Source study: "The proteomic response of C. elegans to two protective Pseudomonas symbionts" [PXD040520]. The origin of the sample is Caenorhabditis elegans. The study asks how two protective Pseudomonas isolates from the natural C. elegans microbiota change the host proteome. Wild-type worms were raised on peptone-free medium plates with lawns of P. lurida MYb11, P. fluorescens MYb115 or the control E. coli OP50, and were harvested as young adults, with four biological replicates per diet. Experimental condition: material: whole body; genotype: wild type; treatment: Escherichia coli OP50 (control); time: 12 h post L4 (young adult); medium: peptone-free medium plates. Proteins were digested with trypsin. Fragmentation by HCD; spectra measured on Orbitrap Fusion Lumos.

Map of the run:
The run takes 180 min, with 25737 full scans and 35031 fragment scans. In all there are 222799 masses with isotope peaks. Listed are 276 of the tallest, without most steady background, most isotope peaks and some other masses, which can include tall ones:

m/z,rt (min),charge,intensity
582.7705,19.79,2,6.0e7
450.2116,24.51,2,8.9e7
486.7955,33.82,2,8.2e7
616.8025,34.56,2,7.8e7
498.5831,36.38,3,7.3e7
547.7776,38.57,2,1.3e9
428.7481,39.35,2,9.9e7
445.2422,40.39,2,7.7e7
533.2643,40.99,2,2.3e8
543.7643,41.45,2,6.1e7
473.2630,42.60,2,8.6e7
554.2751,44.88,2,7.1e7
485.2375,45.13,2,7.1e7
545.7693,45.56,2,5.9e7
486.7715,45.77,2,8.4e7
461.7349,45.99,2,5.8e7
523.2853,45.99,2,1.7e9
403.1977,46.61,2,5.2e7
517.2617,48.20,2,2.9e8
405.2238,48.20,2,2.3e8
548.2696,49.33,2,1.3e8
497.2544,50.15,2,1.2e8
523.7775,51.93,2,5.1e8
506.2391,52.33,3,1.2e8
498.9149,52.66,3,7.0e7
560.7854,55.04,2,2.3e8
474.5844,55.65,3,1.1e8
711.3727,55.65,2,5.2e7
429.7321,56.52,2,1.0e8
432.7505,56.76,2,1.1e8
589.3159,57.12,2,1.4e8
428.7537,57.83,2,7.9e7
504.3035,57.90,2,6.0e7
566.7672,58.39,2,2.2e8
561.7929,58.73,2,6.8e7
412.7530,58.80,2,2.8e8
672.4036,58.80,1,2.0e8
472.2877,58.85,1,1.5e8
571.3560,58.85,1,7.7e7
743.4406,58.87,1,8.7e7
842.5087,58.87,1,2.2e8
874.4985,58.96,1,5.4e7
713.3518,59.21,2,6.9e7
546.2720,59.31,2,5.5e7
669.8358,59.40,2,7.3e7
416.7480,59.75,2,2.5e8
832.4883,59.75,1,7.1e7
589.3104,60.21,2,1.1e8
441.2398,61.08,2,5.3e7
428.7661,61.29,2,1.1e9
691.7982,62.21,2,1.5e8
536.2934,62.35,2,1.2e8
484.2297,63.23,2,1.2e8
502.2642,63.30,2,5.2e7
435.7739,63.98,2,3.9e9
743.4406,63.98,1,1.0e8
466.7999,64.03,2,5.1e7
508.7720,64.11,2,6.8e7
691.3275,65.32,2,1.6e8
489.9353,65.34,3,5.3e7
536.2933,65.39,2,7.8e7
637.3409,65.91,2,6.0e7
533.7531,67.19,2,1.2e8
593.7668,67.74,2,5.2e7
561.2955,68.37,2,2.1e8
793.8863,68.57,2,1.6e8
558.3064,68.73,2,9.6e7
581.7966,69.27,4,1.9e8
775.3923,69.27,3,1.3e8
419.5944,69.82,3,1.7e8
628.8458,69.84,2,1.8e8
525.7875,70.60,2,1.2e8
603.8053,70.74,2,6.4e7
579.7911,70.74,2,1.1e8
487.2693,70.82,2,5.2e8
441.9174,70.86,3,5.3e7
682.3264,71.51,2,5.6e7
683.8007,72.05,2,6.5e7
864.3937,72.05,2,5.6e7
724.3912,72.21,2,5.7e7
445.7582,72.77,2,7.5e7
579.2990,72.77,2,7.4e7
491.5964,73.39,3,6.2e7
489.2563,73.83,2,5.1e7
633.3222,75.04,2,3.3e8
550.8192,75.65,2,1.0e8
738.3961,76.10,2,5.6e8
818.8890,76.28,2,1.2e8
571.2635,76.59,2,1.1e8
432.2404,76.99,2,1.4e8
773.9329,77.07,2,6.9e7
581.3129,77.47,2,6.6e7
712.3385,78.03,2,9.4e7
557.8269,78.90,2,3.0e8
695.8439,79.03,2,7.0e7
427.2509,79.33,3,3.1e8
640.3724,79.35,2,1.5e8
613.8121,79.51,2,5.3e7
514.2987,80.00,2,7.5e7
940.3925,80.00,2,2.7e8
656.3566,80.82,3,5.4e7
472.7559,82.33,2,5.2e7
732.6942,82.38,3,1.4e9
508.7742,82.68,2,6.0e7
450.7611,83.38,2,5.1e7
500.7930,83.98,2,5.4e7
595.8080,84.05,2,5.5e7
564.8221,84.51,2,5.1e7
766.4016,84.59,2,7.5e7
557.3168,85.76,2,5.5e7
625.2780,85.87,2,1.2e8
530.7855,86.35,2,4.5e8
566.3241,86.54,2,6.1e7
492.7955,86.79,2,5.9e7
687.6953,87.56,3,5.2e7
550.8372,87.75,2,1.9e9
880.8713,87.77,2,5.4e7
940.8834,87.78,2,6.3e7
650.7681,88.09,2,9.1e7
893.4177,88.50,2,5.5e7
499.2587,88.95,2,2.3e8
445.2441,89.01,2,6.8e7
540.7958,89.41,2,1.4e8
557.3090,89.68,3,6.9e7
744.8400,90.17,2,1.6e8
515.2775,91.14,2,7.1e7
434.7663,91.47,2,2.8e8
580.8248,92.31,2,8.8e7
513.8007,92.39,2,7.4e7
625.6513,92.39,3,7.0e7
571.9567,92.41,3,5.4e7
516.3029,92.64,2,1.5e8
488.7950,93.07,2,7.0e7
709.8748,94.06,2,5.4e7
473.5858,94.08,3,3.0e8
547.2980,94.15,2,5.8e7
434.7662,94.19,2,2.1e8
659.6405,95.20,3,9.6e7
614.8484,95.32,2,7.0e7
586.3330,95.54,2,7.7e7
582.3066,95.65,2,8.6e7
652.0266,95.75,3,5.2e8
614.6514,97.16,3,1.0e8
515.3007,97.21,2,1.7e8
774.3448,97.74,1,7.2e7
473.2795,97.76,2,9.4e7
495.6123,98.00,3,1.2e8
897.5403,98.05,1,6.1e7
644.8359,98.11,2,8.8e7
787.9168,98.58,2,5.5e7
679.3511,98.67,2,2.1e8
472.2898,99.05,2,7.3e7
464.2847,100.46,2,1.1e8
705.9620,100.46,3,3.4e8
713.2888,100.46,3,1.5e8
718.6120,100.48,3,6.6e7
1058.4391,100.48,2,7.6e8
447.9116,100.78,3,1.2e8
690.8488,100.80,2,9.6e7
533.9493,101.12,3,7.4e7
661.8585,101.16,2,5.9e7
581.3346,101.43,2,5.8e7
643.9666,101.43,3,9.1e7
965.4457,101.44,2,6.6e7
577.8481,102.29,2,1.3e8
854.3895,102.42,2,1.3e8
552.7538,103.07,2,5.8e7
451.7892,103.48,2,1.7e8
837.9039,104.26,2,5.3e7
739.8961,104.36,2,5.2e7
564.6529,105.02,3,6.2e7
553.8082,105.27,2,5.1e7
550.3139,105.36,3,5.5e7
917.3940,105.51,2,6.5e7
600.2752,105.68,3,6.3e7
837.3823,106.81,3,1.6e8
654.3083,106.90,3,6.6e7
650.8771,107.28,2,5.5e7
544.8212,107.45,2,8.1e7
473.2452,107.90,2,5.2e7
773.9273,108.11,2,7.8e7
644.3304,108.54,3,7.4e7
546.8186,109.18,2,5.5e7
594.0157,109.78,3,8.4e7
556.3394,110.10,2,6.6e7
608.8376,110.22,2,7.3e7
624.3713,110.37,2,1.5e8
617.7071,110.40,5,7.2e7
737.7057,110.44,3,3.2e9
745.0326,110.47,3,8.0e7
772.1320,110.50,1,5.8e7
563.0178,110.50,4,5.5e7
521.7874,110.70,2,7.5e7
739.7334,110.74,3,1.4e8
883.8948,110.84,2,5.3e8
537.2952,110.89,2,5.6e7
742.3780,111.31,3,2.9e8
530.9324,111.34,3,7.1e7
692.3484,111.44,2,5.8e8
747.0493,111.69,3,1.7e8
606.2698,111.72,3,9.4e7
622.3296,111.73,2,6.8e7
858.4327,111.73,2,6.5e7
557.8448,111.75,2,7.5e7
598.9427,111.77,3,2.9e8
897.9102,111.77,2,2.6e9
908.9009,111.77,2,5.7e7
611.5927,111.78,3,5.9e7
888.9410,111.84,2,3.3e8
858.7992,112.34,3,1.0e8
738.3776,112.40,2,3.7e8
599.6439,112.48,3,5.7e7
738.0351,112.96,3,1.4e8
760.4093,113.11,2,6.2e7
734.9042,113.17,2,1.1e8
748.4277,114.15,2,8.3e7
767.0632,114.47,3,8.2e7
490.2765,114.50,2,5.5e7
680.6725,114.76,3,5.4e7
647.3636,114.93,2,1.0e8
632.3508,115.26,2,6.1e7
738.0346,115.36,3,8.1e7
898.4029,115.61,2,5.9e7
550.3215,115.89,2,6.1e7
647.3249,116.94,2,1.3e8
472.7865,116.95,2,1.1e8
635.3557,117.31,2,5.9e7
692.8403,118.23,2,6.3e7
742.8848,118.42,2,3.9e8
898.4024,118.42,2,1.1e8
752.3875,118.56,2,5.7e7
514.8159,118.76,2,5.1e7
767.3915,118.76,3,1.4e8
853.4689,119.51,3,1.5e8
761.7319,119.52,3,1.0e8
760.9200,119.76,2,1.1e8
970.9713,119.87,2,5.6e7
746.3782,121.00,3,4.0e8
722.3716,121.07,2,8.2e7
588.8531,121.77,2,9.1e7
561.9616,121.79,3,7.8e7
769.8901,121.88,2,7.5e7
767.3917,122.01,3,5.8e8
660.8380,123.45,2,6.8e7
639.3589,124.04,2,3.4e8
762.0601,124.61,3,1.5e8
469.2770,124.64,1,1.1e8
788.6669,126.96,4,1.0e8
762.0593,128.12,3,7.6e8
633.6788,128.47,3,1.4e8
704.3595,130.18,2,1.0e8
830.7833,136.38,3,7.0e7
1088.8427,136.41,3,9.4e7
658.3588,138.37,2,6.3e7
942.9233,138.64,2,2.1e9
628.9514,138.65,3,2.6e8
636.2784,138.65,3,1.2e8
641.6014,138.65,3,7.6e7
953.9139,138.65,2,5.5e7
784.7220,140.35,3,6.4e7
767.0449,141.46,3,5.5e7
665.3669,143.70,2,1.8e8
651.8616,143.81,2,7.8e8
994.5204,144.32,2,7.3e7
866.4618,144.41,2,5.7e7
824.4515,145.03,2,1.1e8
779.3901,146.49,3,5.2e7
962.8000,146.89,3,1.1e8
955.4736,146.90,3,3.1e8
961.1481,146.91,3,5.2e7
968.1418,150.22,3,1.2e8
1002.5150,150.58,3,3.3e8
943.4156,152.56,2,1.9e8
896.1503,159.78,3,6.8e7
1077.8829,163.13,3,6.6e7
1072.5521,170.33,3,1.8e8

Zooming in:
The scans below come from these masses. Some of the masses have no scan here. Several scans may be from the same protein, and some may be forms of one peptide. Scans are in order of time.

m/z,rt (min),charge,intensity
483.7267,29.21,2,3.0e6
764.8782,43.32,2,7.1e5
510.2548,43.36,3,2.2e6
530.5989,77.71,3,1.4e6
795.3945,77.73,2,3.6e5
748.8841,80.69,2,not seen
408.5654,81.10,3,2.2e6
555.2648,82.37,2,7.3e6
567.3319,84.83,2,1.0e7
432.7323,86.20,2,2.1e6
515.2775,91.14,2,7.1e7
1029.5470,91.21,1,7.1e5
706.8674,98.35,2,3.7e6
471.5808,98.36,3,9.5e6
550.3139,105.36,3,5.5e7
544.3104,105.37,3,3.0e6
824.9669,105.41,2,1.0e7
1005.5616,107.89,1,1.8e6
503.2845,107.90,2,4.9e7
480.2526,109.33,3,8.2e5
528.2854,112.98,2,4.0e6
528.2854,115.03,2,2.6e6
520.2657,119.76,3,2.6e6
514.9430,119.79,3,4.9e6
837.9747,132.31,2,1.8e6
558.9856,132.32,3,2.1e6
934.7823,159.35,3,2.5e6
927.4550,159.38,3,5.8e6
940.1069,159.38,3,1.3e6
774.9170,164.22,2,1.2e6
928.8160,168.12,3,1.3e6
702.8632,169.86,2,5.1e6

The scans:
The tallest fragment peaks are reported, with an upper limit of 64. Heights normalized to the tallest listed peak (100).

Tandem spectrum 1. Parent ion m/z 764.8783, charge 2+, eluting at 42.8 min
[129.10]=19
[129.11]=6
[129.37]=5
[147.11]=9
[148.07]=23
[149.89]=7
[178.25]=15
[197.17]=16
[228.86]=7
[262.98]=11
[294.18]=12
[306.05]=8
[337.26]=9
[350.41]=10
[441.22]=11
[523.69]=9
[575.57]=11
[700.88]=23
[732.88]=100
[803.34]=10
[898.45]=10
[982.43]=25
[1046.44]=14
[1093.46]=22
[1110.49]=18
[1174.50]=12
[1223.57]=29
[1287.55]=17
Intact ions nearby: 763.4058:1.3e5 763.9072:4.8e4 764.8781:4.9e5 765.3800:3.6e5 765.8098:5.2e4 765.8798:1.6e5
Annotation: {"147.11": "y1 +K", "294.18": "y2 +F", "441.22": "y3 +M[Oxidation]", "803.34": "y7", "1046.44": "y9 +NE", "1174.50": "y10 +Q", "1287.55": "y11 +I", "129.10": "y1-H2O", "982.43": "y9-CH4SO", "1110.49": "y10-CH4SO", "1223.57": "y11-CH4SO", "337.26": "b3-H2O", "732.88": "prec-CH4SO++"}
Likeliest peptide: KIIQNEGM[Oxidation]SAM[Oxidation]FK
P(correct): 99%

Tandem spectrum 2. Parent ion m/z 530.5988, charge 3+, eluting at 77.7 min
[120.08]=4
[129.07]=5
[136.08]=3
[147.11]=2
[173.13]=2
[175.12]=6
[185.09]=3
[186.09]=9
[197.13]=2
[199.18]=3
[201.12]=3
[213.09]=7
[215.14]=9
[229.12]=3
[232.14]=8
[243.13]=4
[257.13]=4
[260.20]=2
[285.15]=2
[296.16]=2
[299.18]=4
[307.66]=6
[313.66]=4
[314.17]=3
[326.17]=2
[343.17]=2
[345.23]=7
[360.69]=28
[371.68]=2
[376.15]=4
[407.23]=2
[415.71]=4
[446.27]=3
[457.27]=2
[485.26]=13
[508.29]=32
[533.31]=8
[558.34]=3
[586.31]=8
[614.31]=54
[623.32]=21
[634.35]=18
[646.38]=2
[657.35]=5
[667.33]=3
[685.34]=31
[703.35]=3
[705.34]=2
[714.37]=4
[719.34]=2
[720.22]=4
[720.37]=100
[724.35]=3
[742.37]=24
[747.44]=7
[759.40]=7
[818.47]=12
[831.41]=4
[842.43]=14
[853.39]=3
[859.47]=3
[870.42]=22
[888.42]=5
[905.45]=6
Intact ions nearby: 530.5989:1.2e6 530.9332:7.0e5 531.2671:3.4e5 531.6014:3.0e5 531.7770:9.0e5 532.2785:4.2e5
Annotation: {"175.12": "y1 +R", "232.14": "y2 +G", "345.23": "y3 +L", "508.29": "y4 +Y", "623.32": "y5 +D", "720.37": "y6 +P", "360.69": "y6++", "905.45": "y8 +GQ", "299.18": "b3 +RAA", "485.26": "b4 +W", "243.13": "b4++", "614.31": "b5 +E", "307.66": "b5++", "685.34": "b6 +A", "343.17": "b6++", "742.37": "b7 +G", "371.68": "b7++", "870.42": "b8 +Q", "703.35": "y6-NH3", "831.41": "y7-NH3", "415.71": "y7-H2O++", "888.42": "y8-NH3", "724.35": "b7-H2O", "457.27": "a4", "586.31": "a5", "657.35": "a6", "714.37": "a7", "842.43": "a8", "129.07": "internal AG", "185.09": "internal PD-CO", "186.09": "internal GQ", "213.09": "internal PD", "257.13": "internal AGQ", "376.15": "internal PDY", "136.08": "imm Y"}
Likeliest peptide: RAAWEAGQPDYLGR
P(correct): 99%

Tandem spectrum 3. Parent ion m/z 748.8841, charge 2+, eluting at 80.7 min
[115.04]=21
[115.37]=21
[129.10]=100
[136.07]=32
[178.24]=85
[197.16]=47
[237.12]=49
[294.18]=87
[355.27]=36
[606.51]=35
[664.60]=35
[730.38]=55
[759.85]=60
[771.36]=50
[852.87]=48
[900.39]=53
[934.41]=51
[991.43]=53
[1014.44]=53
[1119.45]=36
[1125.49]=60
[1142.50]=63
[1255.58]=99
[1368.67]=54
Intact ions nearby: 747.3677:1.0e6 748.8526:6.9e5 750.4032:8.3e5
Compared with scan 1, the neutral mass is about 31.99 Da lighter. Shared peaks include that scan's y2. Moved by the same mass: scan 1's y7 to 771.36, y9 to 1014.44, y10 to 1142.50, y11 to 1255.58.
Annotation: {"294.18": "y2 +FK", "771.36": "y7", "1014.44": "y9 +NE", "1142.50": "y10 +Q", "1255.58": "y11 +I", "1368.67": "y12 +I", "355.27": "b3 +KII", "129.10": "y1-H2O"}
Likeliest peptide: KIIQNEGMSAMFK
P(correct): 99%

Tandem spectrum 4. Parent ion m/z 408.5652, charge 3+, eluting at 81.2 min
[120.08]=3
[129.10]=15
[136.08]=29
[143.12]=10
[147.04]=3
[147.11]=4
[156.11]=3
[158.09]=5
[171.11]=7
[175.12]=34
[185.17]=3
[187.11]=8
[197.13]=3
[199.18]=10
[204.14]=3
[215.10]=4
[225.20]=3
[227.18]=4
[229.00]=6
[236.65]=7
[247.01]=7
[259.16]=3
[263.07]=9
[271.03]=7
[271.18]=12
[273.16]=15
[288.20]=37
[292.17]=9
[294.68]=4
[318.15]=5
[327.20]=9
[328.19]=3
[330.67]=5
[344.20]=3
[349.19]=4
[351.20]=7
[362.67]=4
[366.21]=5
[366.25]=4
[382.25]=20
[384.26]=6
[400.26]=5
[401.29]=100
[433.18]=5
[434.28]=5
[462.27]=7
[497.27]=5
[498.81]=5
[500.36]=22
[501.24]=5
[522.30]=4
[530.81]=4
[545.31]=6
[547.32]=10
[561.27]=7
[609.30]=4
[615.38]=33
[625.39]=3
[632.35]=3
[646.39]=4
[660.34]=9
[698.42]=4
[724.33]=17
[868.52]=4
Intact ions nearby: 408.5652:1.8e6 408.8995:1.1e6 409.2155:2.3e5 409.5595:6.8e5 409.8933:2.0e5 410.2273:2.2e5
Annotation: {"175.12": "y1 +R", "288.20": "y2 +I", "401.29": "y3 +L", "500.36": "y4 +V", "615.38": "y5 +D", "530.81": "y9++", "292.17": "b2 +YK", "349.19": "b3 +G", "462.27": "b4 +I", "609.30": "b5 +M[Oxidation]", "724.33": "b6 +D", "362.67": "b6++", "158.09": "y1-NH3", "271.18": "y2-NH3", "384.26": "y3-NH3", "698.42": "y6-CH4SO", "498.81": "y9-CH4SO++", "522.30": "y9-NH3++", "545.31": "b5-CH4SO", "660.34": "b6-CH4SO", "434.28": "a4", "143.12": "internal GI-CO", "171.11": "internal GI", "187.11": "internal DV-CO", "199.18": "internal LI-CO", "215.10": "internal DV", "227.18": "internal LI", "263.07": "internal M[Oxidation]D", "318.15": "internal GIM[Oxidation]", "328.19": "internal DVL", "433.18": "internal GIM[Oxidation]D", "136.08": "imm Y"}
Likeliest peptide: YKGIM[Oxidation]DVLIR
P(correct): 99%

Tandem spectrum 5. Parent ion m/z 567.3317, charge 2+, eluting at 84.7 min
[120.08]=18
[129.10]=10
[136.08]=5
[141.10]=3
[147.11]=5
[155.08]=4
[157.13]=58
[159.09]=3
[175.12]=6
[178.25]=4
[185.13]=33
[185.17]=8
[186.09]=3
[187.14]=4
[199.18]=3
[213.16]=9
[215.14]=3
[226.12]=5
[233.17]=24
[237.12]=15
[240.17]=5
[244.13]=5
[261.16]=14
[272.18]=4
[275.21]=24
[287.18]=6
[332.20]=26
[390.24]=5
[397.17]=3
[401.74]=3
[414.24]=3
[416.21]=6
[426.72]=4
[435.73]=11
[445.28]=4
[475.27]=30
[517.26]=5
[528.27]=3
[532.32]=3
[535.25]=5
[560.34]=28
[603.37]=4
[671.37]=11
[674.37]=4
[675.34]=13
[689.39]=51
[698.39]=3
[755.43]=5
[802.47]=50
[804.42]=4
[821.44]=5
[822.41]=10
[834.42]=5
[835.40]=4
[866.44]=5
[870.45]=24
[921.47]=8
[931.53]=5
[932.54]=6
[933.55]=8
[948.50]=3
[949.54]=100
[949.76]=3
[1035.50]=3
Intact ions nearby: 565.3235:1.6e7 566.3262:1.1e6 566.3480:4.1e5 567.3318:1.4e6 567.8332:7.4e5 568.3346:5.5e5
Annotation: {"147.11": "y1 +K", "275.21": "y2 +K", "390.24": "y3 +D", "560.34": "y5 +GL", "689.39": "y6 +E", "802.47": "y7 +L", "401.74": "y7++", "949.54": "y8 +F", "475.27": "y8++", "185.13": "b2 +AI", "332.20": "b3 +F", "445.28": "b4 +L", "129.10": "y1-H2O", "671.37": "y6-H2O", "931.53": "y8-H2O", "157.13": "a2", "233.17": "internal IF-CO", "244.13": "internal DK", "261.16": "internal IF", "414.24": "internal GLDK", "120.08": "imm F"}
Likeliest peptide: AIFLEGLDKK
P(correct): 99%

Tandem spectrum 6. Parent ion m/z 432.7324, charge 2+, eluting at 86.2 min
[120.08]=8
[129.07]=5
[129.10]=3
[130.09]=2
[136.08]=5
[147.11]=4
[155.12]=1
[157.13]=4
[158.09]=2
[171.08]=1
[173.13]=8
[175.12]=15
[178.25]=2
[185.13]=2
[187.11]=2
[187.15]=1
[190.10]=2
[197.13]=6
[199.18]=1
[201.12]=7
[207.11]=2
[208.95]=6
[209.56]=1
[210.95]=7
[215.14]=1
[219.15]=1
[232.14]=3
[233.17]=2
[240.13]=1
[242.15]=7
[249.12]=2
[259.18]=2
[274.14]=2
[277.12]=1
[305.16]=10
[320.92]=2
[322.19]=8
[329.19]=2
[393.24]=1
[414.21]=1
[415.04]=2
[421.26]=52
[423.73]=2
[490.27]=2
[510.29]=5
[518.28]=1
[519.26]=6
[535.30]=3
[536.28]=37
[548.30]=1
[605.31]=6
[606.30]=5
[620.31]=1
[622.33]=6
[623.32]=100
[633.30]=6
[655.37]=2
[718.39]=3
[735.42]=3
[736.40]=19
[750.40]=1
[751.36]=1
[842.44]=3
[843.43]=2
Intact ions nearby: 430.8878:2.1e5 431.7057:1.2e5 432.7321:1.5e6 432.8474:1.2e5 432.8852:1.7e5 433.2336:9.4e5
Annotation: {"175.12": "y1 +R", "322.19": "y2 +F", "421.26": "y3 +V", "536.28": "y4 +N[Deamidated]", "623.32": "y5 +S", "736.40": "y6 +L", "129.07": "b2 +GA", "242.15": "b3 +L", "329.19": "b4 +S", "158.09": "y1-NH3", "305.16": "y2-NH3", "519.26": "y4-NH3", "605.31": "y5-H2O", "606.30": "y5-NH3", "718.39": "y6-H2O", "157.13": "internal AL-CO", "173.13": "internal LS-CO", "185.13": "internal AL", "201.12": "internal LS", "120.08": "imm F"}
Likeliest peptide: GALSN[Deamidated]VFR
P(correct): 99%

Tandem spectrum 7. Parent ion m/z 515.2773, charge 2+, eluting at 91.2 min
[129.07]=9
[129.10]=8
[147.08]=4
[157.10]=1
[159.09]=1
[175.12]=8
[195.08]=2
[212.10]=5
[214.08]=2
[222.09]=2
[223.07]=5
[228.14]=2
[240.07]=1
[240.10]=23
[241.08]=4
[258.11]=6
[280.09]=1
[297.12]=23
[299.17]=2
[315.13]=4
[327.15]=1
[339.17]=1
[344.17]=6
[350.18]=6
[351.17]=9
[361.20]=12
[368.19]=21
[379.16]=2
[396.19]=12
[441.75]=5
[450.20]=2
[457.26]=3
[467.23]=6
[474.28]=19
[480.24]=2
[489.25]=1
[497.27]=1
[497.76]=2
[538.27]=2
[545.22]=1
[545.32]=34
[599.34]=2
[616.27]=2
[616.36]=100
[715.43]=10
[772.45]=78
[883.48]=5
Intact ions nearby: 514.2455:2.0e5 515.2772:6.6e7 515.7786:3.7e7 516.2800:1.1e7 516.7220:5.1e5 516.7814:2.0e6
Annotation: {"175.12": "y1 +R", "361.20": "y2 +W", "474.28": "y3 +L", "545.32": "y4 +A", "616.36": "y5 +A", "715.43": "y6 +V", "772.45": "y7 +G", "258.11": "b2 +EQ", "315.13": "b3 +G", "344.17": "y2-NH3", "457.26": "y3-NH3", "599.34": "y5-NH3", "883.48": "y8-NH3", "240.10": "b2-H2O", "241.08": "b2-NH3", "297.12": "b3-H2O", "396.19": "b4-H2O", "467.23": "b5-H2O", "538.27": "b6-H2O", "129.10": "internal GV-CO", "157.10": "internal GV", "228.14": "internal GVA", "299.17": "internal GVAA", "159.09": "imm W"}
Likeliest peptide: EQGVAALWR
P(correct): 99%

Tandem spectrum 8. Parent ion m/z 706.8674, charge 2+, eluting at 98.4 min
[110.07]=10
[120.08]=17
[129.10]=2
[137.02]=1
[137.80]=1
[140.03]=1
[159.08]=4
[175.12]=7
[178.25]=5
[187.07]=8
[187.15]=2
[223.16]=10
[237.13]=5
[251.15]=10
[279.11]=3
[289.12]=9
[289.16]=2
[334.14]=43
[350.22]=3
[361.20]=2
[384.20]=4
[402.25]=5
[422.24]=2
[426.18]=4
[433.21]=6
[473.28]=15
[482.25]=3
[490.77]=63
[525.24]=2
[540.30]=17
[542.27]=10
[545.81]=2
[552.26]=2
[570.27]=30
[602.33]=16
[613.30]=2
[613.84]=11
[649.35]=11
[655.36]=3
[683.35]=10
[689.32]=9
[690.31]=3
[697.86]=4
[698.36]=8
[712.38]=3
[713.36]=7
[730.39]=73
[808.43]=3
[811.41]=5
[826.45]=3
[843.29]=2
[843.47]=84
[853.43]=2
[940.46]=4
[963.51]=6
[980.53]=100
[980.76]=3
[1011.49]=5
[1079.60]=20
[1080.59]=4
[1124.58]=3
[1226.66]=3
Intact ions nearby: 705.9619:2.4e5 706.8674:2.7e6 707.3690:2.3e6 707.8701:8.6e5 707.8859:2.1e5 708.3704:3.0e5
Annotation: {"175.12": "y1 +R", "289.16": "y2 +N", "402.25": "y3 +L", "473.28": "y4 +A", "602.33": "y5 +E", "730.39": "y6 +Q", "843.47": "y7 +I", "422.24": "y7++", "980.53": "y8 +H", "490.77": "y8++", "1079.60": "y9 +V", "540.30": "y9++", "1226.66": "y10 +F", "613.84": "y10++", "649.35": "y11++ +A", "187.07": "b2 +DA", "334.14": "b3 +F", "433.21": "b4 +V", "570.27": "b5 +H", "683.35": "b6 +I", "811.41": "b7 +Q", "940.46": "b8 +E", "1011.49": "b9 +A", "1124.58": "b10 +L", "712.38": "y6-H2O", "713.36": "y6-NH3", "826.45": "y7-NH3", "963.51": "y8-NH3", "482.25": "y8-NH3++", "552.26": "b5-H2O", "159.08": "a2", "542.27": "a5", "655.36": "a6", "697.86": "prec-H2O++", "698.36": "prec-NH3++", "223.16": "internal HI-CO", "237.13": "internal VH", "251.15": "internal HI", "350.22": "internal VHI", "384.20": "internal FVH", "110.07": "imm H", "120.08": "imm F"}
Likeliest peptide: DAFVHIQEALNR
P(correct): 99%

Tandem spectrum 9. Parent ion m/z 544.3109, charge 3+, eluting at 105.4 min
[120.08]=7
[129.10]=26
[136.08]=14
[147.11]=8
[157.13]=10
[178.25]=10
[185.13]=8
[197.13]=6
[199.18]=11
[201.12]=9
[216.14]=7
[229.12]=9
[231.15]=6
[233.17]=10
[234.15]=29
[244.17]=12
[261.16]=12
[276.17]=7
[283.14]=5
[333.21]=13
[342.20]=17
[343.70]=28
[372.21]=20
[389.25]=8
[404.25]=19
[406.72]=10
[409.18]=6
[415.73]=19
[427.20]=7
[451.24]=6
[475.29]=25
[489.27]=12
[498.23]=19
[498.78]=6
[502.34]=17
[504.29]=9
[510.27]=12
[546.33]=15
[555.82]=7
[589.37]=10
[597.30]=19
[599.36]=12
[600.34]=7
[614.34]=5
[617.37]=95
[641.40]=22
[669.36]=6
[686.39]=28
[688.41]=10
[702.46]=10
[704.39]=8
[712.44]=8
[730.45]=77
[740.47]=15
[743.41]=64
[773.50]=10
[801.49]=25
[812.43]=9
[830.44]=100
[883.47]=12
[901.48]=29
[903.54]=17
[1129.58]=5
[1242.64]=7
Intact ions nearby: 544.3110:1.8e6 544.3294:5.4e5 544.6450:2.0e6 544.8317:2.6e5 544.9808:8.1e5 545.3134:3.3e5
Annotation: {"147.11": "y1 +K", "234.15": "y2 +S", "333.21": "y3 +V", "404.25": "y4 +A", "475.29": "y5 +A", "546.33": "y6 +A", "686.39": "y8 +GT[Dehydrated]", "343.70": "y8++", "743.41": "y9 +G", "372.21": "y9++", "830.44": "y10 +S", "415.73": "y10++", "901.48": "y11 +A", "451.24": "y11++", "1129.58": "y13 +DL", "276.17": "b2 +KF", "389.25": "b3 +L", "502.34": "b4 +I", "617.37": "b5 +D", "730.45": "b6 +L", "801.49": "b7 +A", "614.34": "b13++", "129.10": "y1-H2O", "216.14": "y2-H2O", "669.36": "y8-NH3", "812.43": "y10-H2O", "406.72": "y10-H2O++", "883.47": "y11-H2O", "498.78": "y12-H2O++", "599.36": "b5-H2O", "600.34": "b5-NH3", "712.44": "b6-H2O", "589.37": "a5", "702.46": "a6", "773.50": "a7", "157.13": "internal LA-CO", "185.13": "internal LA", "201.12": "internal ID-CO", "229.12": "internal ID", "233.17": "internal FL-CO", "261.16": "internal FL", "342.20": "internal LID", "489.27": "internal FLID", "120.08": "imm F"}
Likeliest peptide: KFLIDLASGGT[Dehydrated]AAAVSK
P(correct): 85%
Other candidates: something unlisted 15%

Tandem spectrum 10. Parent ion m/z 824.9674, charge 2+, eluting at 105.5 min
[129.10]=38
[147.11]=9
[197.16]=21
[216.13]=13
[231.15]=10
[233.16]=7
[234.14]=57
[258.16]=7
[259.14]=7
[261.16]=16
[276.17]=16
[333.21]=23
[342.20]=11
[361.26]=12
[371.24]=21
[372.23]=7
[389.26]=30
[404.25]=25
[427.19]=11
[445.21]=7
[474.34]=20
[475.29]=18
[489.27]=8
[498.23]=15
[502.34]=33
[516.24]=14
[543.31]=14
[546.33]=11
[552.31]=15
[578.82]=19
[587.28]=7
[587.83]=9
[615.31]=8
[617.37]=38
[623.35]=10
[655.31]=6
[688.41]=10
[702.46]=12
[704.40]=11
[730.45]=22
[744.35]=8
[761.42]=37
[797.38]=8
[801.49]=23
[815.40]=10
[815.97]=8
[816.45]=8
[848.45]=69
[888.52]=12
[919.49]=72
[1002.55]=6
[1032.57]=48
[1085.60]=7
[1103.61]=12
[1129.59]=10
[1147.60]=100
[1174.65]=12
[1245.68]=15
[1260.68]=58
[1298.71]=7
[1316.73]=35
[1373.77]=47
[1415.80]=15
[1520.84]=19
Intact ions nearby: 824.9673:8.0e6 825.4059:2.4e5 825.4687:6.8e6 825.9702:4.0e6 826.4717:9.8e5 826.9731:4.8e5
Against scan 9, the neutral mass is about 18.01 Da heavier. Shared peaks include scan 9's b6, b7, y1, y2, y3, y4, y5 and y6. Shifted by that mass, divided by the ion's charge: scan 9's b13++ to 623.35, y8 to 704.40, y9 to 761.42, y10 to 848.45, y11 to 919.49.
Annotation: {"147.11": "y1 +K", "234.14": "y2 +S", "333.21": "y3 +V", "404.25": "y4 +A", "475.29": "y5 +A", "546.33": "y6 +A", "704.40": "y8 +GT", "761.42": "y9 +G", "848.45": "y10 +S", "919.49": "y11 +A", "1032.57": "y12 +L", "1147.60": "y13 +D", "1260.68": "y14 +I", "1373.77": "y15 +L", "1520.84": "y16 +F", "276.17": "b2 +KF", "389.26": "b3 +L", "502.34": "b4 +I", "617.37": "b5 +D", "730.45": "b6 +L", "801.49": "b7 +A", "888.52": "b8 +S", "1103.61": "b11 +GGT", "552.31": "b11++", "1174.65": "b12 +A", "587.83": "b12++", "1245.68": "b13 +A", "623.35": "b13++", "1316.73": "b14 +A", "1415.80": "b15 +V", "129.10": "y1-H2O", "216.13": "y2-H2O", "1129.59": "y13-H2O", "258.16": "b2-H2O", "259.14": "b2-NH3", "371.24": "b3-H2O", "372.23": "b3-NH3", "1085.60": "b11-H2O", "543.31": "b11-H2O++", "578.82": "b12-H2O++", "1298.71": "b14-H2O", "361.26": "a3", "474.34": "a4", "702.46": "a6", "815.97": "prec-H2O++", "816.45": "prec-NH3++", "233.16": "internal FL-CO", "261.16": "internal FL", "342.20": "internal LID", "489.27": "internal FLID"}
Likeliest peptide: KFLIDLASGGTAAAVSK
P(correct): 99%

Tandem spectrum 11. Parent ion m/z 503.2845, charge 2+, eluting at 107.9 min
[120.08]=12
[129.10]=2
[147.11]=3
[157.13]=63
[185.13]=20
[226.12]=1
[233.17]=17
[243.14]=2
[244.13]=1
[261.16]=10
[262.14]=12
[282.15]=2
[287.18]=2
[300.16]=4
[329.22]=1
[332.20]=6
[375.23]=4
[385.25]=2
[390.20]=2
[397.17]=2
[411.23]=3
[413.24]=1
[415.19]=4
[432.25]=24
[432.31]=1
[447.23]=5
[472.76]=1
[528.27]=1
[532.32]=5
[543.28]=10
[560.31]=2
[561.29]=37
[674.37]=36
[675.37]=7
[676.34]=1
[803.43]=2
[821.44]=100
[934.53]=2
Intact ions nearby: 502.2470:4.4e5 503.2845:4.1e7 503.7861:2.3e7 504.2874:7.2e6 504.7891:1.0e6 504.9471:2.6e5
Relative to scan 5, this peptide measures about 128.09 Da lighter. Recurring here: scan 5's b2, b3 and y1. Shifted by that mass: that scan's y3 to 262.14 (y2 here), y5 to 432.25 (y4 here), y6 to 561.29 (y5 here), y7 to 674.37 (y6 here), y8 to 821.44 (y7 here).
Annotation: {"147.11": "y1 +K", "262.14": "y2 +D", "375.23": "y3 +L", "432.25": "y4 +G", "561.29": "y5 +E", "674.37": "y6 +L", "821.44": "y7 +F", "411.23": "y7++", "934.53": "y8 +I", "185.13": "b2 +AI", "332.20": "b3 +F", "129.10": "y1-H2O", "244.13": "y2-H2O", "543.28": "y5-H2O", "803.43": "y7-H2O", "157.13": "a2", "233.17": "internal IF-CO", "243.14": "internal LE", "261.16": "internal IF", "282.15": "internal LEG-H2O", "300.16": "internal LEG", "390.20": "internal FLE", "413.24": "internal LEGL", "415.19": "internal EGLD", "447.23": "internal FLEG", "120.08": "imm F"}
Likeliest peptide: AIFLEGLDK
P(correct): 99%

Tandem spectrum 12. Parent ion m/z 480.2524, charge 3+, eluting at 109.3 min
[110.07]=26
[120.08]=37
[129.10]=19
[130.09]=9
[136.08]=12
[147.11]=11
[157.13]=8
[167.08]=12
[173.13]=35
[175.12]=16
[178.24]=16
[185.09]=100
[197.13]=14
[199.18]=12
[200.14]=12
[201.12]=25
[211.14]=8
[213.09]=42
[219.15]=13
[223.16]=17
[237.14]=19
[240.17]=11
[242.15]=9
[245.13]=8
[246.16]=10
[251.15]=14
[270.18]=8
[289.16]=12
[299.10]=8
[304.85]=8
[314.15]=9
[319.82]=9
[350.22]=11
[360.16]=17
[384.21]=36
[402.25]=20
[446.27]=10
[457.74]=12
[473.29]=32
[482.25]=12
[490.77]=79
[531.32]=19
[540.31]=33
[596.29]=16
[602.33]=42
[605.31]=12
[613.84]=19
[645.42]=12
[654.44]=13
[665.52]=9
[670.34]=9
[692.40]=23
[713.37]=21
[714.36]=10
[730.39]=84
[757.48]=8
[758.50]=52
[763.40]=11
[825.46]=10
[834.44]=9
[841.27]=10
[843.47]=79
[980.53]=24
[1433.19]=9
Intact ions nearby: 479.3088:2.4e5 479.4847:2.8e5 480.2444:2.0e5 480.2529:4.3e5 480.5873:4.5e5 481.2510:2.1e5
Relative to scan 8, this peptide measures about 26.02 Da heavier. The peaks in common include that scan's y4, y5, y6, y7, y8, y8++, y9++ and y10++. Moved by the same mass: that scan's b2 to 213.09, b3 to 360.16, b5 to 596.29.
Annotation: {"175.12": "y1 +R", "289.16": "y2 +N", "402.25": "y3 +L", "473.29": "y4 +A", "602.33": "y5 +E", "730.39": "y6 +Q", "843.47": "y7 +I", "980.53": "y8 +H", "490.77": "y8++", "540.31": "y9++ +V", "613.84": "y10++ +F", "213.09": "b2 +[Delta:H(2)C(2)]-DA", "360.16": "b3 +F", "596.29": "b5 +VH", "713.37": "y6-NH3", "825.46": "y7-H2O", "482.25": "y8-NH3++", "185.09": "a2", "223.16": "internal HI-CO", "237.14": "internal VH", "242.15": "internal IQ", "251.15": "internal HI", "350.22": "internal VHI", "384.21": "internal FVH", "110.07": "imm H", "120.08": "imm F"}
Likeliest peptide: [Delta:H(2)C(2)]-DAFVHIQEALNR
P(correct): 85%
Other candidates: something unlisted 15%

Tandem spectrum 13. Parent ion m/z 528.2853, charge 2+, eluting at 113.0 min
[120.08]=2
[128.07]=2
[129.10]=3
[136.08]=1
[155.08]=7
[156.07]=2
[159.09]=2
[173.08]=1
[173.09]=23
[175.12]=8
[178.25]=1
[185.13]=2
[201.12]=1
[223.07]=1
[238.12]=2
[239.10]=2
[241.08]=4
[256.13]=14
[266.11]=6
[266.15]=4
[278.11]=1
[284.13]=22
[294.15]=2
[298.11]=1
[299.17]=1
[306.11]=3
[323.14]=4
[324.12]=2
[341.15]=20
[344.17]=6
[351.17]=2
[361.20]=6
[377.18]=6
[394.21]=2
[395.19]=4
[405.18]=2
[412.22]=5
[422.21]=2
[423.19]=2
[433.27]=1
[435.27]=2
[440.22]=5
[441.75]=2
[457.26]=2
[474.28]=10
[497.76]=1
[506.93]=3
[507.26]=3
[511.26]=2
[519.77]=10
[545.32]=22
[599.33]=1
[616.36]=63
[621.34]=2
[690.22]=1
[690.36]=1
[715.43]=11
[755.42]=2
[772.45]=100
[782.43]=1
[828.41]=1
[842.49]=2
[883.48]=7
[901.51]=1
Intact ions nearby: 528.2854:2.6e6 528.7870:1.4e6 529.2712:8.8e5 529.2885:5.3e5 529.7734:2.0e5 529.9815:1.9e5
Relative to scan 7, this peptide measures about 26.02 Da heavier. Shared peaks include scan 7's y1, y2, y3, y4, y5, y6 and y7. Shifted by that mass: that scan's b2 to 284.13, b3 to 341.15.
Annotation: {"175.12": "y1 +R", "361.20": "y2 +W", "474.28": "y3 +L", "545.32": "y4 +A", "616.36": "y5 +A", "715.43": "y6 +V", "772.45": "y7 +G", "156.07": "b1 +[Delta:H(2)C(2)]-E", "284.13": "b2 +Q", "341.15": "b3 +G", "440.22": "b4 +V", "511.26": "b5 +A", "344.17": "y2-NH3", "457.26": "y3-NH3", "599.33": "y5-NH3", "755.42": "y7-NH3", "883.48": "y8-NH3", "266.11": "b2-H2O", "323.14": "b3-H2O", "422.21": "b4-H2O", "423.19": "b4-NH3", "128.07": "a1", "256.13": "a2", "412.22": "a4", "519.77": "prec-NH3++", "185.13": "internal AL", "299.17": "internal GVAA", "159.09": "imm W"}
Likeliest peptide: [Delta:H(2)C(2)]-EQGVAALWR
P(correct): 90%

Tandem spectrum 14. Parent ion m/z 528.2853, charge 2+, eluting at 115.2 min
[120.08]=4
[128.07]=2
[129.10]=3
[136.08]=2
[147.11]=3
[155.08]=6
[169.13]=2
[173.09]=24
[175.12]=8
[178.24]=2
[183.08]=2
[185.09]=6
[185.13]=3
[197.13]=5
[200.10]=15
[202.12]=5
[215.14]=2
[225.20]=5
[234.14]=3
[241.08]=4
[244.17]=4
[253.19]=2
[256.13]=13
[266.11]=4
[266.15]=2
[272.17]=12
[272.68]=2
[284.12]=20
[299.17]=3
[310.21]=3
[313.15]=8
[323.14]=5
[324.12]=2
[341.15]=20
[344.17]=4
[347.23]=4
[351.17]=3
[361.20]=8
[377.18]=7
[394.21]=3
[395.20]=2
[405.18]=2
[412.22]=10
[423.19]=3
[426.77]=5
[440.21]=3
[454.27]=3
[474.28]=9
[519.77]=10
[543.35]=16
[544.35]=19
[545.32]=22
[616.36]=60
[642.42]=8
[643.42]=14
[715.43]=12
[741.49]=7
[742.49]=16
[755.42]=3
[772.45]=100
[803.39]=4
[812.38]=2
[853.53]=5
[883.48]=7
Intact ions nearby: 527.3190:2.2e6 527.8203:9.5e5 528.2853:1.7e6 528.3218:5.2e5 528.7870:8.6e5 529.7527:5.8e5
The same precursor as scan 13, but 2 min later. The peaks in common include that scan's b4, y1, y2, y3, y4, y5, y6 and y7.
Annotation: {"175.12": "y1 +R", "361.20": "y2 +W", "474.28": "y3 +L", "545.32": "y4 +A", "616.36": "y5 +A", "715.43": "y6 +V", "772.45": "y7 +G", "284.12": "b2 +[Delta:H(2)C(2)]-EQ", "341.15": "b3 +G", "440.21": "b4 +V", "344.17": "y2-NH3", "755.42": "y7-NH3", "883.48": "y8-NH3", "266.11": "b2-H2O", "323.14": "b3-H2O", "324.12": "b3-NH3", "423.19": "b4-NH3", "128.07": "a1", "256.13": "a2", "313.15": "a3", "412.22": "a4", "519.77": "prec-NH3++", "185.13": "internal AL", "299.17": "internal GVAA"}
Likeliest peptide: [Delta:H(2)C(2)]-EQGVAALWR
P(correct): 90%

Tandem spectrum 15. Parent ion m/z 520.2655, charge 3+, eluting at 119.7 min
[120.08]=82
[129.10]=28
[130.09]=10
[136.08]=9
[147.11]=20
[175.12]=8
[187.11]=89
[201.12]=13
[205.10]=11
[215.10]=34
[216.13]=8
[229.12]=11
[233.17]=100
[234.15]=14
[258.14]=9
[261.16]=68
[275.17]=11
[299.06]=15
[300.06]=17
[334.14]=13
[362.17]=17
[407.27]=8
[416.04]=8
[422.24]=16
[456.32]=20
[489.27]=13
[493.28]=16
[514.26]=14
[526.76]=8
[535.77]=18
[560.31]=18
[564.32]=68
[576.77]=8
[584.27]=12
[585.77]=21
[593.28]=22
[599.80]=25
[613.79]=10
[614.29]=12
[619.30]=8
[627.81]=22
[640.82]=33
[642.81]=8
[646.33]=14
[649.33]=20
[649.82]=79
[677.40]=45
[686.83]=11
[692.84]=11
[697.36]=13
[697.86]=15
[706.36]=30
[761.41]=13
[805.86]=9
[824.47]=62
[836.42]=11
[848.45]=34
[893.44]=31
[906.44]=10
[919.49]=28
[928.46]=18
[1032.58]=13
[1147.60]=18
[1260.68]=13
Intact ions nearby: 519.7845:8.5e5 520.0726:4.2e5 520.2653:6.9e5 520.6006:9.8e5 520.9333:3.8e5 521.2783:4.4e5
Compared with scan 10, the neutral mass is about 90.15 Da lighter. Shared peaks include scan 10's y1, y2, y9, y10, y11 and y12.
Annotation: {"147.11": "y1 +K", "234.15": "y2 +S", "761.41": "y9", "848.45": "y10 +S", "919.49": "y11 +A", "1032.58": "y12 +L", "593.28": "y13++ +D[Cation:Ca]", "649.82": "y14++ +I", "706.36": "y15++ +L", "261.16": "b2 +FL", "129.10": "y1-H2O", "130.09": "y1-NH3", "216.13": "y2-H2O", "584.27": "y13-H2O++", "640.82": "y14-H2O++", "697.36": "y15-H2O++", "697.86": "y15-NH3++", "233.17": "a2", "514.26": "prec-H2O+++", "187.11": "internal VS", "258.14": "internal AVS", "120.08": "imm F"}
Likeliest peptide: FLIDLASGGTAAAVSK + a calcium ion in place of two protons (+37.947 Da) (site open)
P(correct): 90%

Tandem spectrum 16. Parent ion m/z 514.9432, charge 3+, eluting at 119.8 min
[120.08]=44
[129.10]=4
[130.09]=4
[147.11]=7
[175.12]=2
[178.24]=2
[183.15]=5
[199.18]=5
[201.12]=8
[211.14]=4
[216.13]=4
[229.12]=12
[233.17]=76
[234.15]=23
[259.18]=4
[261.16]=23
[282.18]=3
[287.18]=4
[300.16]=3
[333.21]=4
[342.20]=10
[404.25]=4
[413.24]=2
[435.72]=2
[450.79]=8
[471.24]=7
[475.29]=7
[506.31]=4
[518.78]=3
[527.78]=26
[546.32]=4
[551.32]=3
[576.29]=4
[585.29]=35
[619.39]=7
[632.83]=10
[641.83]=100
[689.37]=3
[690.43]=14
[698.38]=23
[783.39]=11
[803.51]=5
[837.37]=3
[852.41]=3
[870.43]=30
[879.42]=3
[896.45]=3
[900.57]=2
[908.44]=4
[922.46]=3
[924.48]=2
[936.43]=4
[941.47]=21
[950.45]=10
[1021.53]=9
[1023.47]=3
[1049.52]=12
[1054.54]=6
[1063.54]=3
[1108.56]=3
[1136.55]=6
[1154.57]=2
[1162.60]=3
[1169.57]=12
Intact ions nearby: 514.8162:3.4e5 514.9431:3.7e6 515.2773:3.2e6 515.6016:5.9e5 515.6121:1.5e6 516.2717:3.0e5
Annotation: no assignments
Likeliest peptide: no confident match

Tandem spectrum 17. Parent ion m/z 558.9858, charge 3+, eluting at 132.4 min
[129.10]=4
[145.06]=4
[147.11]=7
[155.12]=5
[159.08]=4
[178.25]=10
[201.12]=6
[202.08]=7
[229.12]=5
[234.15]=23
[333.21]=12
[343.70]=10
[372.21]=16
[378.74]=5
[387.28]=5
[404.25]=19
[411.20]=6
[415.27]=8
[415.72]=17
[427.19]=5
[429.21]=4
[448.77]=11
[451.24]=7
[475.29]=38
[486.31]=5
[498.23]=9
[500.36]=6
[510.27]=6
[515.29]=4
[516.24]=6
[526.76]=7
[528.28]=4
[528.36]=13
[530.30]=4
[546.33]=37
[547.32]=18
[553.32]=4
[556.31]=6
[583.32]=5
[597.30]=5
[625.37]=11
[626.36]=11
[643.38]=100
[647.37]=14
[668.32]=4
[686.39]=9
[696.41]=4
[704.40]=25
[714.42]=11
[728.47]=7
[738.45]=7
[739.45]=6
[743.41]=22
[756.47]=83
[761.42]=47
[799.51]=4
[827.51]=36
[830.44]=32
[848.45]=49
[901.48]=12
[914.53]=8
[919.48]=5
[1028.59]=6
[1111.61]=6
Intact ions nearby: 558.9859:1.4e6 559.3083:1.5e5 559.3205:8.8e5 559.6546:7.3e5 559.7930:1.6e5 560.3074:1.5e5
Against scan 10, this peptide measures about 26.02 Da heavier. The peaks in common include scan 10's y3, y4, y5, y6, y8, y9, y10 and y11. Moved by the same mass: that scan's b3 to 415.27, b4 to 528.36, b5 to 643.38, b6 to 756.47, b7 to 827.51.
Annotation: {"147.11": "y1 +K", "234.15": "y2 +S", "333.21": "y3 +V", "404.25": "y4 +A", "475.29": "y5 +A", "546.33": "y6 +A", "647.37": "y7 +T", "704.40": "y8 +G", "761.42": "y9 +G", "848.45": "y10 +S", "919.48": "y11 +A", "155.12": "b1 +[Delta:H(2)C(2)]-K", "415.27": "b3 +FL", "528.36": "b4 +I", "643.38": "b5 +D", "756.47": "b6 +L", "378.74": "b6++", "827.51": "b7 +A", "1028.59": "b10 +SGG", "129.10": "y1-H2O", "686.39": "y8-H2O", "343.70": "y8-H2O++", "743.41": "y9-H2O", "372.21": "y9-H2O++", "830.44": "y10-H2O", "415.72": "y10-H2O++", "901.48": "y11-H2O", "451.24": "y11-H2O++", "625.37": "b5-H2O", "626.36": "b5-NH3", "738.45": "b6-H2O", "739.45": "b6-NH3", "448.77": "b8-H2O++", "1111.61": "b11-H2O", "556.31": "b11-H2O++", "387.28": "a3", "500.36": "a4", "728.47": "a6", "799.51": "a7", "145.06": "internal SG", "159.08": "internal AS", "201.12": "internal ID-CO", "202.08": "internal SGG", "229.12": "internal ID"}
Likeliest peptide: [Delta:H(2)C(2)]-KFLIDLASGGTAAAVSK
P(correct): 90%

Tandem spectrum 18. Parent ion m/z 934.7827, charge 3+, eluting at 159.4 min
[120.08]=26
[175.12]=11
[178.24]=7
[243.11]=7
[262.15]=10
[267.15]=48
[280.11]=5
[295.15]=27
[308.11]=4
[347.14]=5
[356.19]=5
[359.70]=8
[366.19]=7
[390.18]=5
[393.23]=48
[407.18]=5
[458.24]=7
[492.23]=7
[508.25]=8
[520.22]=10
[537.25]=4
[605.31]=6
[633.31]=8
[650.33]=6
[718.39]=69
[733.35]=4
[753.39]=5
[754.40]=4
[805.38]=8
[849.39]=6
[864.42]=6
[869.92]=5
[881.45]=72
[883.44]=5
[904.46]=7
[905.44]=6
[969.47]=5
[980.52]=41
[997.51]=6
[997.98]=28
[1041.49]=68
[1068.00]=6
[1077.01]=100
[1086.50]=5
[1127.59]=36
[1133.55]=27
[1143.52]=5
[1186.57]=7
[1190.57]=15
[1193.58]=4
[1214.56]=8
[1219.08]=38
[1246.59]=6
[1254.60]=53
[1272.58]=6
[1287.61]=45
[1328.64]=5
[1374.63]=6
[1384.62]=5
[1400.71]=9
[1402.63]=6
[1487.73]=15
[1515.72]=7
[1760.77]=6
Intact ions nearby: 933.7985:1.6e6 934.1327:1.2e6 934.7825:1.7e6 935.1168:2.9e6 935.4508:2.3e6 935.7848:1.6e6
Annotation: no assignments
Likeliest peptide: no peptide assigned

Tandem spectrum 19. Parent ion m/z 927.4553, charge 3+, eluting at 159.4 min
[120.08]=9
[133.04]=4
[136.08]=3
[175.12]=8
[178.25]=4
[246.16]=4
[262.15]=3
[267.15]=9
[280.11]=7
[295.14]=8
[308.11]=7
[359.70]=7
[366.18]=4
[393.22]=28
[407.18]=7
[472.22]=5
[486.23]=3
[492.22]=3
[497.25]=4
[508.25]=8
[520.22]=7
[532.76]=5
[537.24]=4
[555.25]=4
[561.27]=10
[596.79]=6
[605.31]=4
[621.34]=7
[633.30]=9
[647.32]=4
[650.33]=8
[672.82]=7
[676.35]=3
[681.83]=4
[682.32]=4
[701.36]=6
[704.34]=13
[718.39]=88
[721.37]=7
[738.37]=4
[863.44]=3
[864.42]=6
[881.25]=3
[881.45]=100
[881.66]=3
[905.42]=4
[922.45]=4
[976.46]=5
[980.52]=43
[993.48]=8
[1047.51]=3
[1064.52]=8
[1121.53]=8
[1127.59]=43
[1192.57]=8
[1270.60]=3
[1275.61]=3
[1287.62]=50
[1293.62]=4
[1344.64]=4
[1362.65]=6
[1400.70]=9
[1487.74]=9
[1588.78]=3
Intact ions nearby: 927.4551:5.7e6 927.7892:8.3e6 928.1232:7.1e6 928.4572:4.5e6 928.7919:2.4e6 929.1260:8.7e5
Annotation: {"175.12": "y1 +R", "246.16": "y2 +A", "393.22": "y3 +F", "508.25": "y4 +D", "621.34": "y5 +L", "718.39": "y6 +P", "359.70": "y6++", "881.45": "y7 +Y", "980.52": "y8 +V", "1127.59": "y9 +F", "1287.62": "y10 +C[Carbamidomethyl]", "1400.70": "y11 +L", "1487.74": "y12 +S", "1588.78": "y13 +T", "295.14": "b2 +FF", "366.18": "b3 +A", "537.24": "b5 +GN", "650.33": "b6 +L", "721.37": "b7 +A", "993.48": "b11", "1064.52": "b12 +A", "1121.53": "b13 +G", "1192.57": "b14 +A", "1293.62": "b15 +T", "701.36": "y6-NH3", "863.44": "y7-H2O", "864.42": "y7-NH3", "1270.60": "y10-NH3", "520.22": "b5-NH3", "633.30": "b6-NH3", "704.34": "b7-NH3", "905.42": "b10-NH3", "976.46": "b11-NH3", "1275.61": "b15-H2O", "1362.65": "b16-H2O", "267.15": "a2", "280.11": "internal C[Carbamidomethyl]F-CO", "308.11": "internal C[Carbamidomethyl]F", "407.18": "internal C[Carbamidomethyl]FV", "120.08": "imm F", "133.04": "imm C(cam)", "136.08": "imm Y"}
Likeliest peptide: FFAGNLASGGAAGATSLC[Carbamidomethyl]FVYPLDFAR
P(correct): 99%

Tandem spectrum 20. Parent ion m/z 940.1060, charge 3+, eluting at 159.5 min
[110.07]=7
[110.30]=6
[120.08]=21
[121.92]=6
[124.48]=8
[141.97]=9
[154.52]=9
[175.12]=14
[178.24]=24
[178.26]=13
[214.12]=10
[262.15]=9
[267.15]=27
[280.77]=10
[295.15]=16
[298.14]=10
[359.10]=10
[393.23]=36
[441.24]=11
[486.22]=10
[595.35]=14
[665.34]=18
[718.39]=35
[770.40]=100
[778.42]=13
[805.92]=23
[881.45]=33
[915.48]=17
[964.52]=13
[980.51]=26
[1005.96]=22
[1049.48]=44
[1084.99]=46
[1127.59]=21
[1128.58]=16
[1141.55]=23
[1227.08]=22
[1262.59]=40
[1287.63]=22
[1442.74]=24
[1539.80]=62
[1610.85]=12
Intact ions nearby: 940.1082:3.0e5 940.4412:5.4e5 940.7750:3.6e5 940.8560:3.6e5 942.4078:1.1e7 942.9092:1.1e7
Annotation: no assignments
Likeliest peptide: none found

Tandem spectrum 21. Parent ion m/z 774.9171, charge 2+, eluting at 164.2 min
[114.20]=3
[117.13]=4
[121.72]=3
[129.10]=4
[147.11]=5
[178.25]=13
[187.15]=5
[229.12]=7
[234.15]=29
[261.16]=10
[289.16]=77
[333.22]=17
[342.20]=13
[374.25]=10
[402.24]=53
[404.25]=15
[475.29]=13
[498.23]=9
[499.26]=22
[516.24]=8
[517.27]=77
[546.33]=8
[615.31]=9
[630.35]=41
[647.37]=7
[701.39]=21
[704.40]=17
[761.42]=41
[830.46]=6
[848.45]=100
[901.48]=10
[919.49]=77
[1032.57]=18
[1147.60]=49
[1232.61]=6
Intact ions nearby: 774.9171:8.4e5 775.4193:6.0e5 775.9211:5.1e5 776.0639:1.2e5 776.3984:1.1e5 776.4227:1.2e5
Relative to scan 15, the neutral mass is about 9.96 Da lighter. The peaks in common include scan 15's y1, y2, y9, y10, y11 and y12.
Annotation: {"147.11": "y1 +K", "234.15": "y2 +S", "333.22": "y3 +V", "404.25": "y4 +A", "475.29": "y5 +A", "546.33": "y6 +A", "647.37": "y7 +T", "704.40": "y8 +G", "761.42": "y9 +G", "848.45": "y10 +S", "919.49": "y11 +A", "1032.57": "y12 +L", "1147.60": "y13 +D", "289.16": "b2 +[Formyl]-FL", "402.24": "b3 +I", "517.27": "b4 +D", "630.35": "b5 +L", "701.39": "b6 +A", "129.10": "y1-H2O", "901.48": "y11-H2O", "499.26": "b4-H2O", "261.16": "a2", "374.25": "a3", "229.12": "internal ID", "342.20": "internal LID"}
Likeliest peptide: [Formyl]-FLIDLASGGTAAAVSK
P(correct): 90%

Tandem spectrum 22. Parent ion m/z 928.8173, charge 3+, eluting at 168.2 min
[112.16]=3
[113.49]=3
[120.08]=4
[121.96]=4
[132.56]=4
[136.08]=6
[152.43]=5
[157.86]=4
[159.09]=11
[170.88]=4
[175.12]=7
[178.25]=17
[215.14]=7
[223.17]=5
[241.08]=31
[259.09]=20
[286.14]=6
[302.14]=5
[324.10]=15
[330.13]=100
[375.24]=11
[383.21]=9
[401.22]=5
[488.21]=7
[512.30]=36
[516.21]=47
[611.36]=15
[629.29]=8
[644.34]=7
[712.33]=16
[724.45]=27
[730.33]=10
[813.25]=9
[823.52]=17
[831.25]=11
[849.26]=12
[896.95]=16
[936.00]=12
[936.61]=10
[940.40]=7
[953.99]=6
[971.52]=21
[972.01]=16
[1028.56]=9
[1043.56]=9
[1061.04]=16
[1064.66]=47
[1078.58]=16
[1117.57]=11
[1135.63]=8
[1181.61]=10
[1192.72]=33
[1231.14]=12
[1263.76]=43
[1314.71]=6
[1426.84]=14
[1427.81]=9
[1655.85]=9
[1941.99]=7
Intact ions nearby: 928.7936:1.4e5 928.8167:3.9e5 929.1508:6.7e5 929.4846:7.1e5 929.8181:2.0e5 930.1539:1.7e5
Annotation: {"175.12": "y1 +R", "375.24": "y3 +SL", "512.30": "y4 +H", "611.36": "y5 +V", "724.45": "y6 +L", "823.52": "y7 +V", "936.61": "y8 +L", "1064.66": "y10 +GA", "1192.72": "y11 +Q", "1263.76": "y12 +A", "1426.84": "y13 +Y", "936.00": "y17++", "1941.99": "y18 +A", "971.52": "y18++", "1078.58": "y20++ +TL", "259.09": "b2 +[Acetyl]-SE", "330.13": "b3 +A", "516.21": "b4 +W", "629.29": "b5 +I", "241.08": "b2-H2O", "712.33": "b6-H2O", "302.14": "a3", "215.14": "internal IT", "383.21": "internal WIT-H2O", "401.22": "internal WIT", "136.08": "imm Y", "159.09": "imm W"}
Likeliest peptide: [Acetyl]-SEAWITLATNDNYAQGALVLVHSLR
P(correct): 99%

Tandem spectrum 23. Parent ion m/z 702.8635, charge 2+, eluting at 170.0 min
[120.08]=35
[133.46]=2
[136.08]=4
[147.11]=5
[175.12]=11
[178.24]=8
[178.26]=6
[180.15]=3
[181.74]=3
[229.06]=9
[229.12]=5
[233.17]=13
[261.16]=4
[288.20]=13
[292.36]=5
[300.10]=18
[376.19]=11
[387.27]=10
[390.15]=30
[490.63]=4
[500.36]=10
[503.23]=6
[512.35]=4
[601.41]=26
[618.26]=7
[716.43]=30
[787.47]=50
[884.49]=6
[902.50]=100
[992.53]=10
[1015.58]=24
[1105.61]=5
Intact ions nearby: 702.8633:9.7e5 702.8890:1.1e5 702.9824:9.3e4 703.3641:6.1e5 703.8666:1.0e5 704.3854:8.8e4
Annotation: {"175.12": "y1 +R", "288.20": "y2 +L", "387.27": "y3 +V", "500.36": "y4 +L", "601.41": "y5 +T", "716.43": "y6 +D", "787.47": "y7 +A", "902.50": "y8 +D", "1015.58": "y9 +L", "390.15": "b3 +C[Pyro-carbamidomethyl]VF", "503.23": "b4 +L", "618.26": "b5 +D", "884.49": "y8-H2O", "229.12": "internal LD", "233.17": "internal FL-CO", "261.16": "internal FL", "376.19": "internal FLD", "120.08": "imm F"}
Likeliest peptide: C[Pyro-carbamidomethyl]VFLDADTLVLR
P(correct): 70%
Other candidates: something unlisted 30%

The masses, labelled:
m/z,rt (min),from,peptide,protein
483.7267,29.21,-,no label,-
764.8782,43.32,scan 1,KIIQNEGM[Oxidation]SAM[Oxidation]FK,ant-1.1
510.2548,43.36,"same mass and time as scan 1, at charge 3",KIIQNEGM[Oxidation]SAM[Oxidation]FK,ant-1.1
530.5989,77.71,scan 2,RAAWEAGQPDYLGR,gyg-1
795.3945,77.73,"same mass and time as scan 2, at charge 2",RAAWEAGQPDYLGR,gyg-1
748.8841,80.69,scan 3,KIIQNEGMSAMFK,ant-1.1
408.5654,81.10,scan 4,YKGIM[Oxidation]DVLIR,ant-1.1
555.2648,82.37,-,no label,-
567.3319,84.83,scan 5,AIFLEGLDKK,ant-1.1
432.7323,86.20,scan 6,GALSN[Deamidated]VFR,ant-1.1
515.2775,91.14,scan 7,EQGVAALWR,ant-1.1
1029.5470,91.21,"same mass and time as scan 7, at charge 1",EQGVAALWR,ant-1.1
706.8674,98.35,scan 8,DAFVHIQEALNR,gyg-1
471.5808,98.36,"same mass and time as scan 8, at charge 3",DAFVHIQEALNR,gyg-1
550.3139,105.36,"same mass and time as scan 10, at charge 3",KFLIDLASGGTAAAVSK,ant-1.1
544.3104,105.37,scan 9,KFLIDLASGGT[Dehydrated]AAAVSK,ant-1.1
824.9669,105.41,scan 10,KFLIDLASGGTAAAVSK,ant-1.1
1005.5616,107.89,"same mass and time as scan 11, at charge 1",AIFLEGLDK,ant-1.1
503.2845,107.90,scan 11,AIFLEGLDK,ant-1.1
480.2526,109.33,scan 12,[Delta:H(2)C(2)]-DAFVHIQEALNR,gyg-1
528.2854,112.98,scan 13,[Delta:H(2)C(2)]-EQGVAALWR,ant-1.1
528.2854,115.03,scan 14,[Delta:H(2)C(2)]-EQGVAALWR,ant-1.1
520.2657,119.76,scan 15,"FLIDLASGGTAAAVSK and a calcium ion in place of two protons (+37.947 Da), position not fixed by the fragments",ant-1.1
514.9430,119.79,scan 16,no label,-
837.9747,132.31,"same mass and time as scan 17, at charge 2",[Delta:H(2)C(2)]-KFLIDLASGGTAAAVSK,ant-1.1
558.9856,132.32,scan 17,[Delta:H(2)C(2)]-KFLIDLASGGTAAAVSK,ant-1.1
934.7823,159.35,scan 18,no label,-
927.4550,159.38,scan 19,FFAGNLASGGAAGATSLC[Carbamidomethyl]FVYPLDFAR,ant-1.1
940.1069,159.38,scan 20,no label,-
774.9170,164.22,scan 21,[Formyl]-FLIDLASGGTAAAVSK,ant-1.1
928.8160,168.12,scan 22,[Acetyl]-SEAWITLATNDNYAQGALVLVHSLR,gyg-1
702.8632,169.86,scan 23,C[Pyro-carbamidomethyl]VFLDADTLVLR (uncertain),"gyg-1, if the peptide is right"

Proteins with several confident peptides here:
- Scans 1, 3, 4, 5, 6, 7, 9, 10, 11, 13, 14, 15, 17, 19 and 21: 9 peptides of ADP/ATP translocase (ant-1.1, O45865). These scans cover residues 11-27, 55-64, 68-76, 101-110, 116-142 and 262-282 of its 300 residues.
- Scans 2, 8, 12 and 22: 3 peptides of Glycogenin-1 (gyg-1, H2KYQ5). These scans cover residues 2-26 and 400-425 of its 429 residues. Scan 23 may belong here too.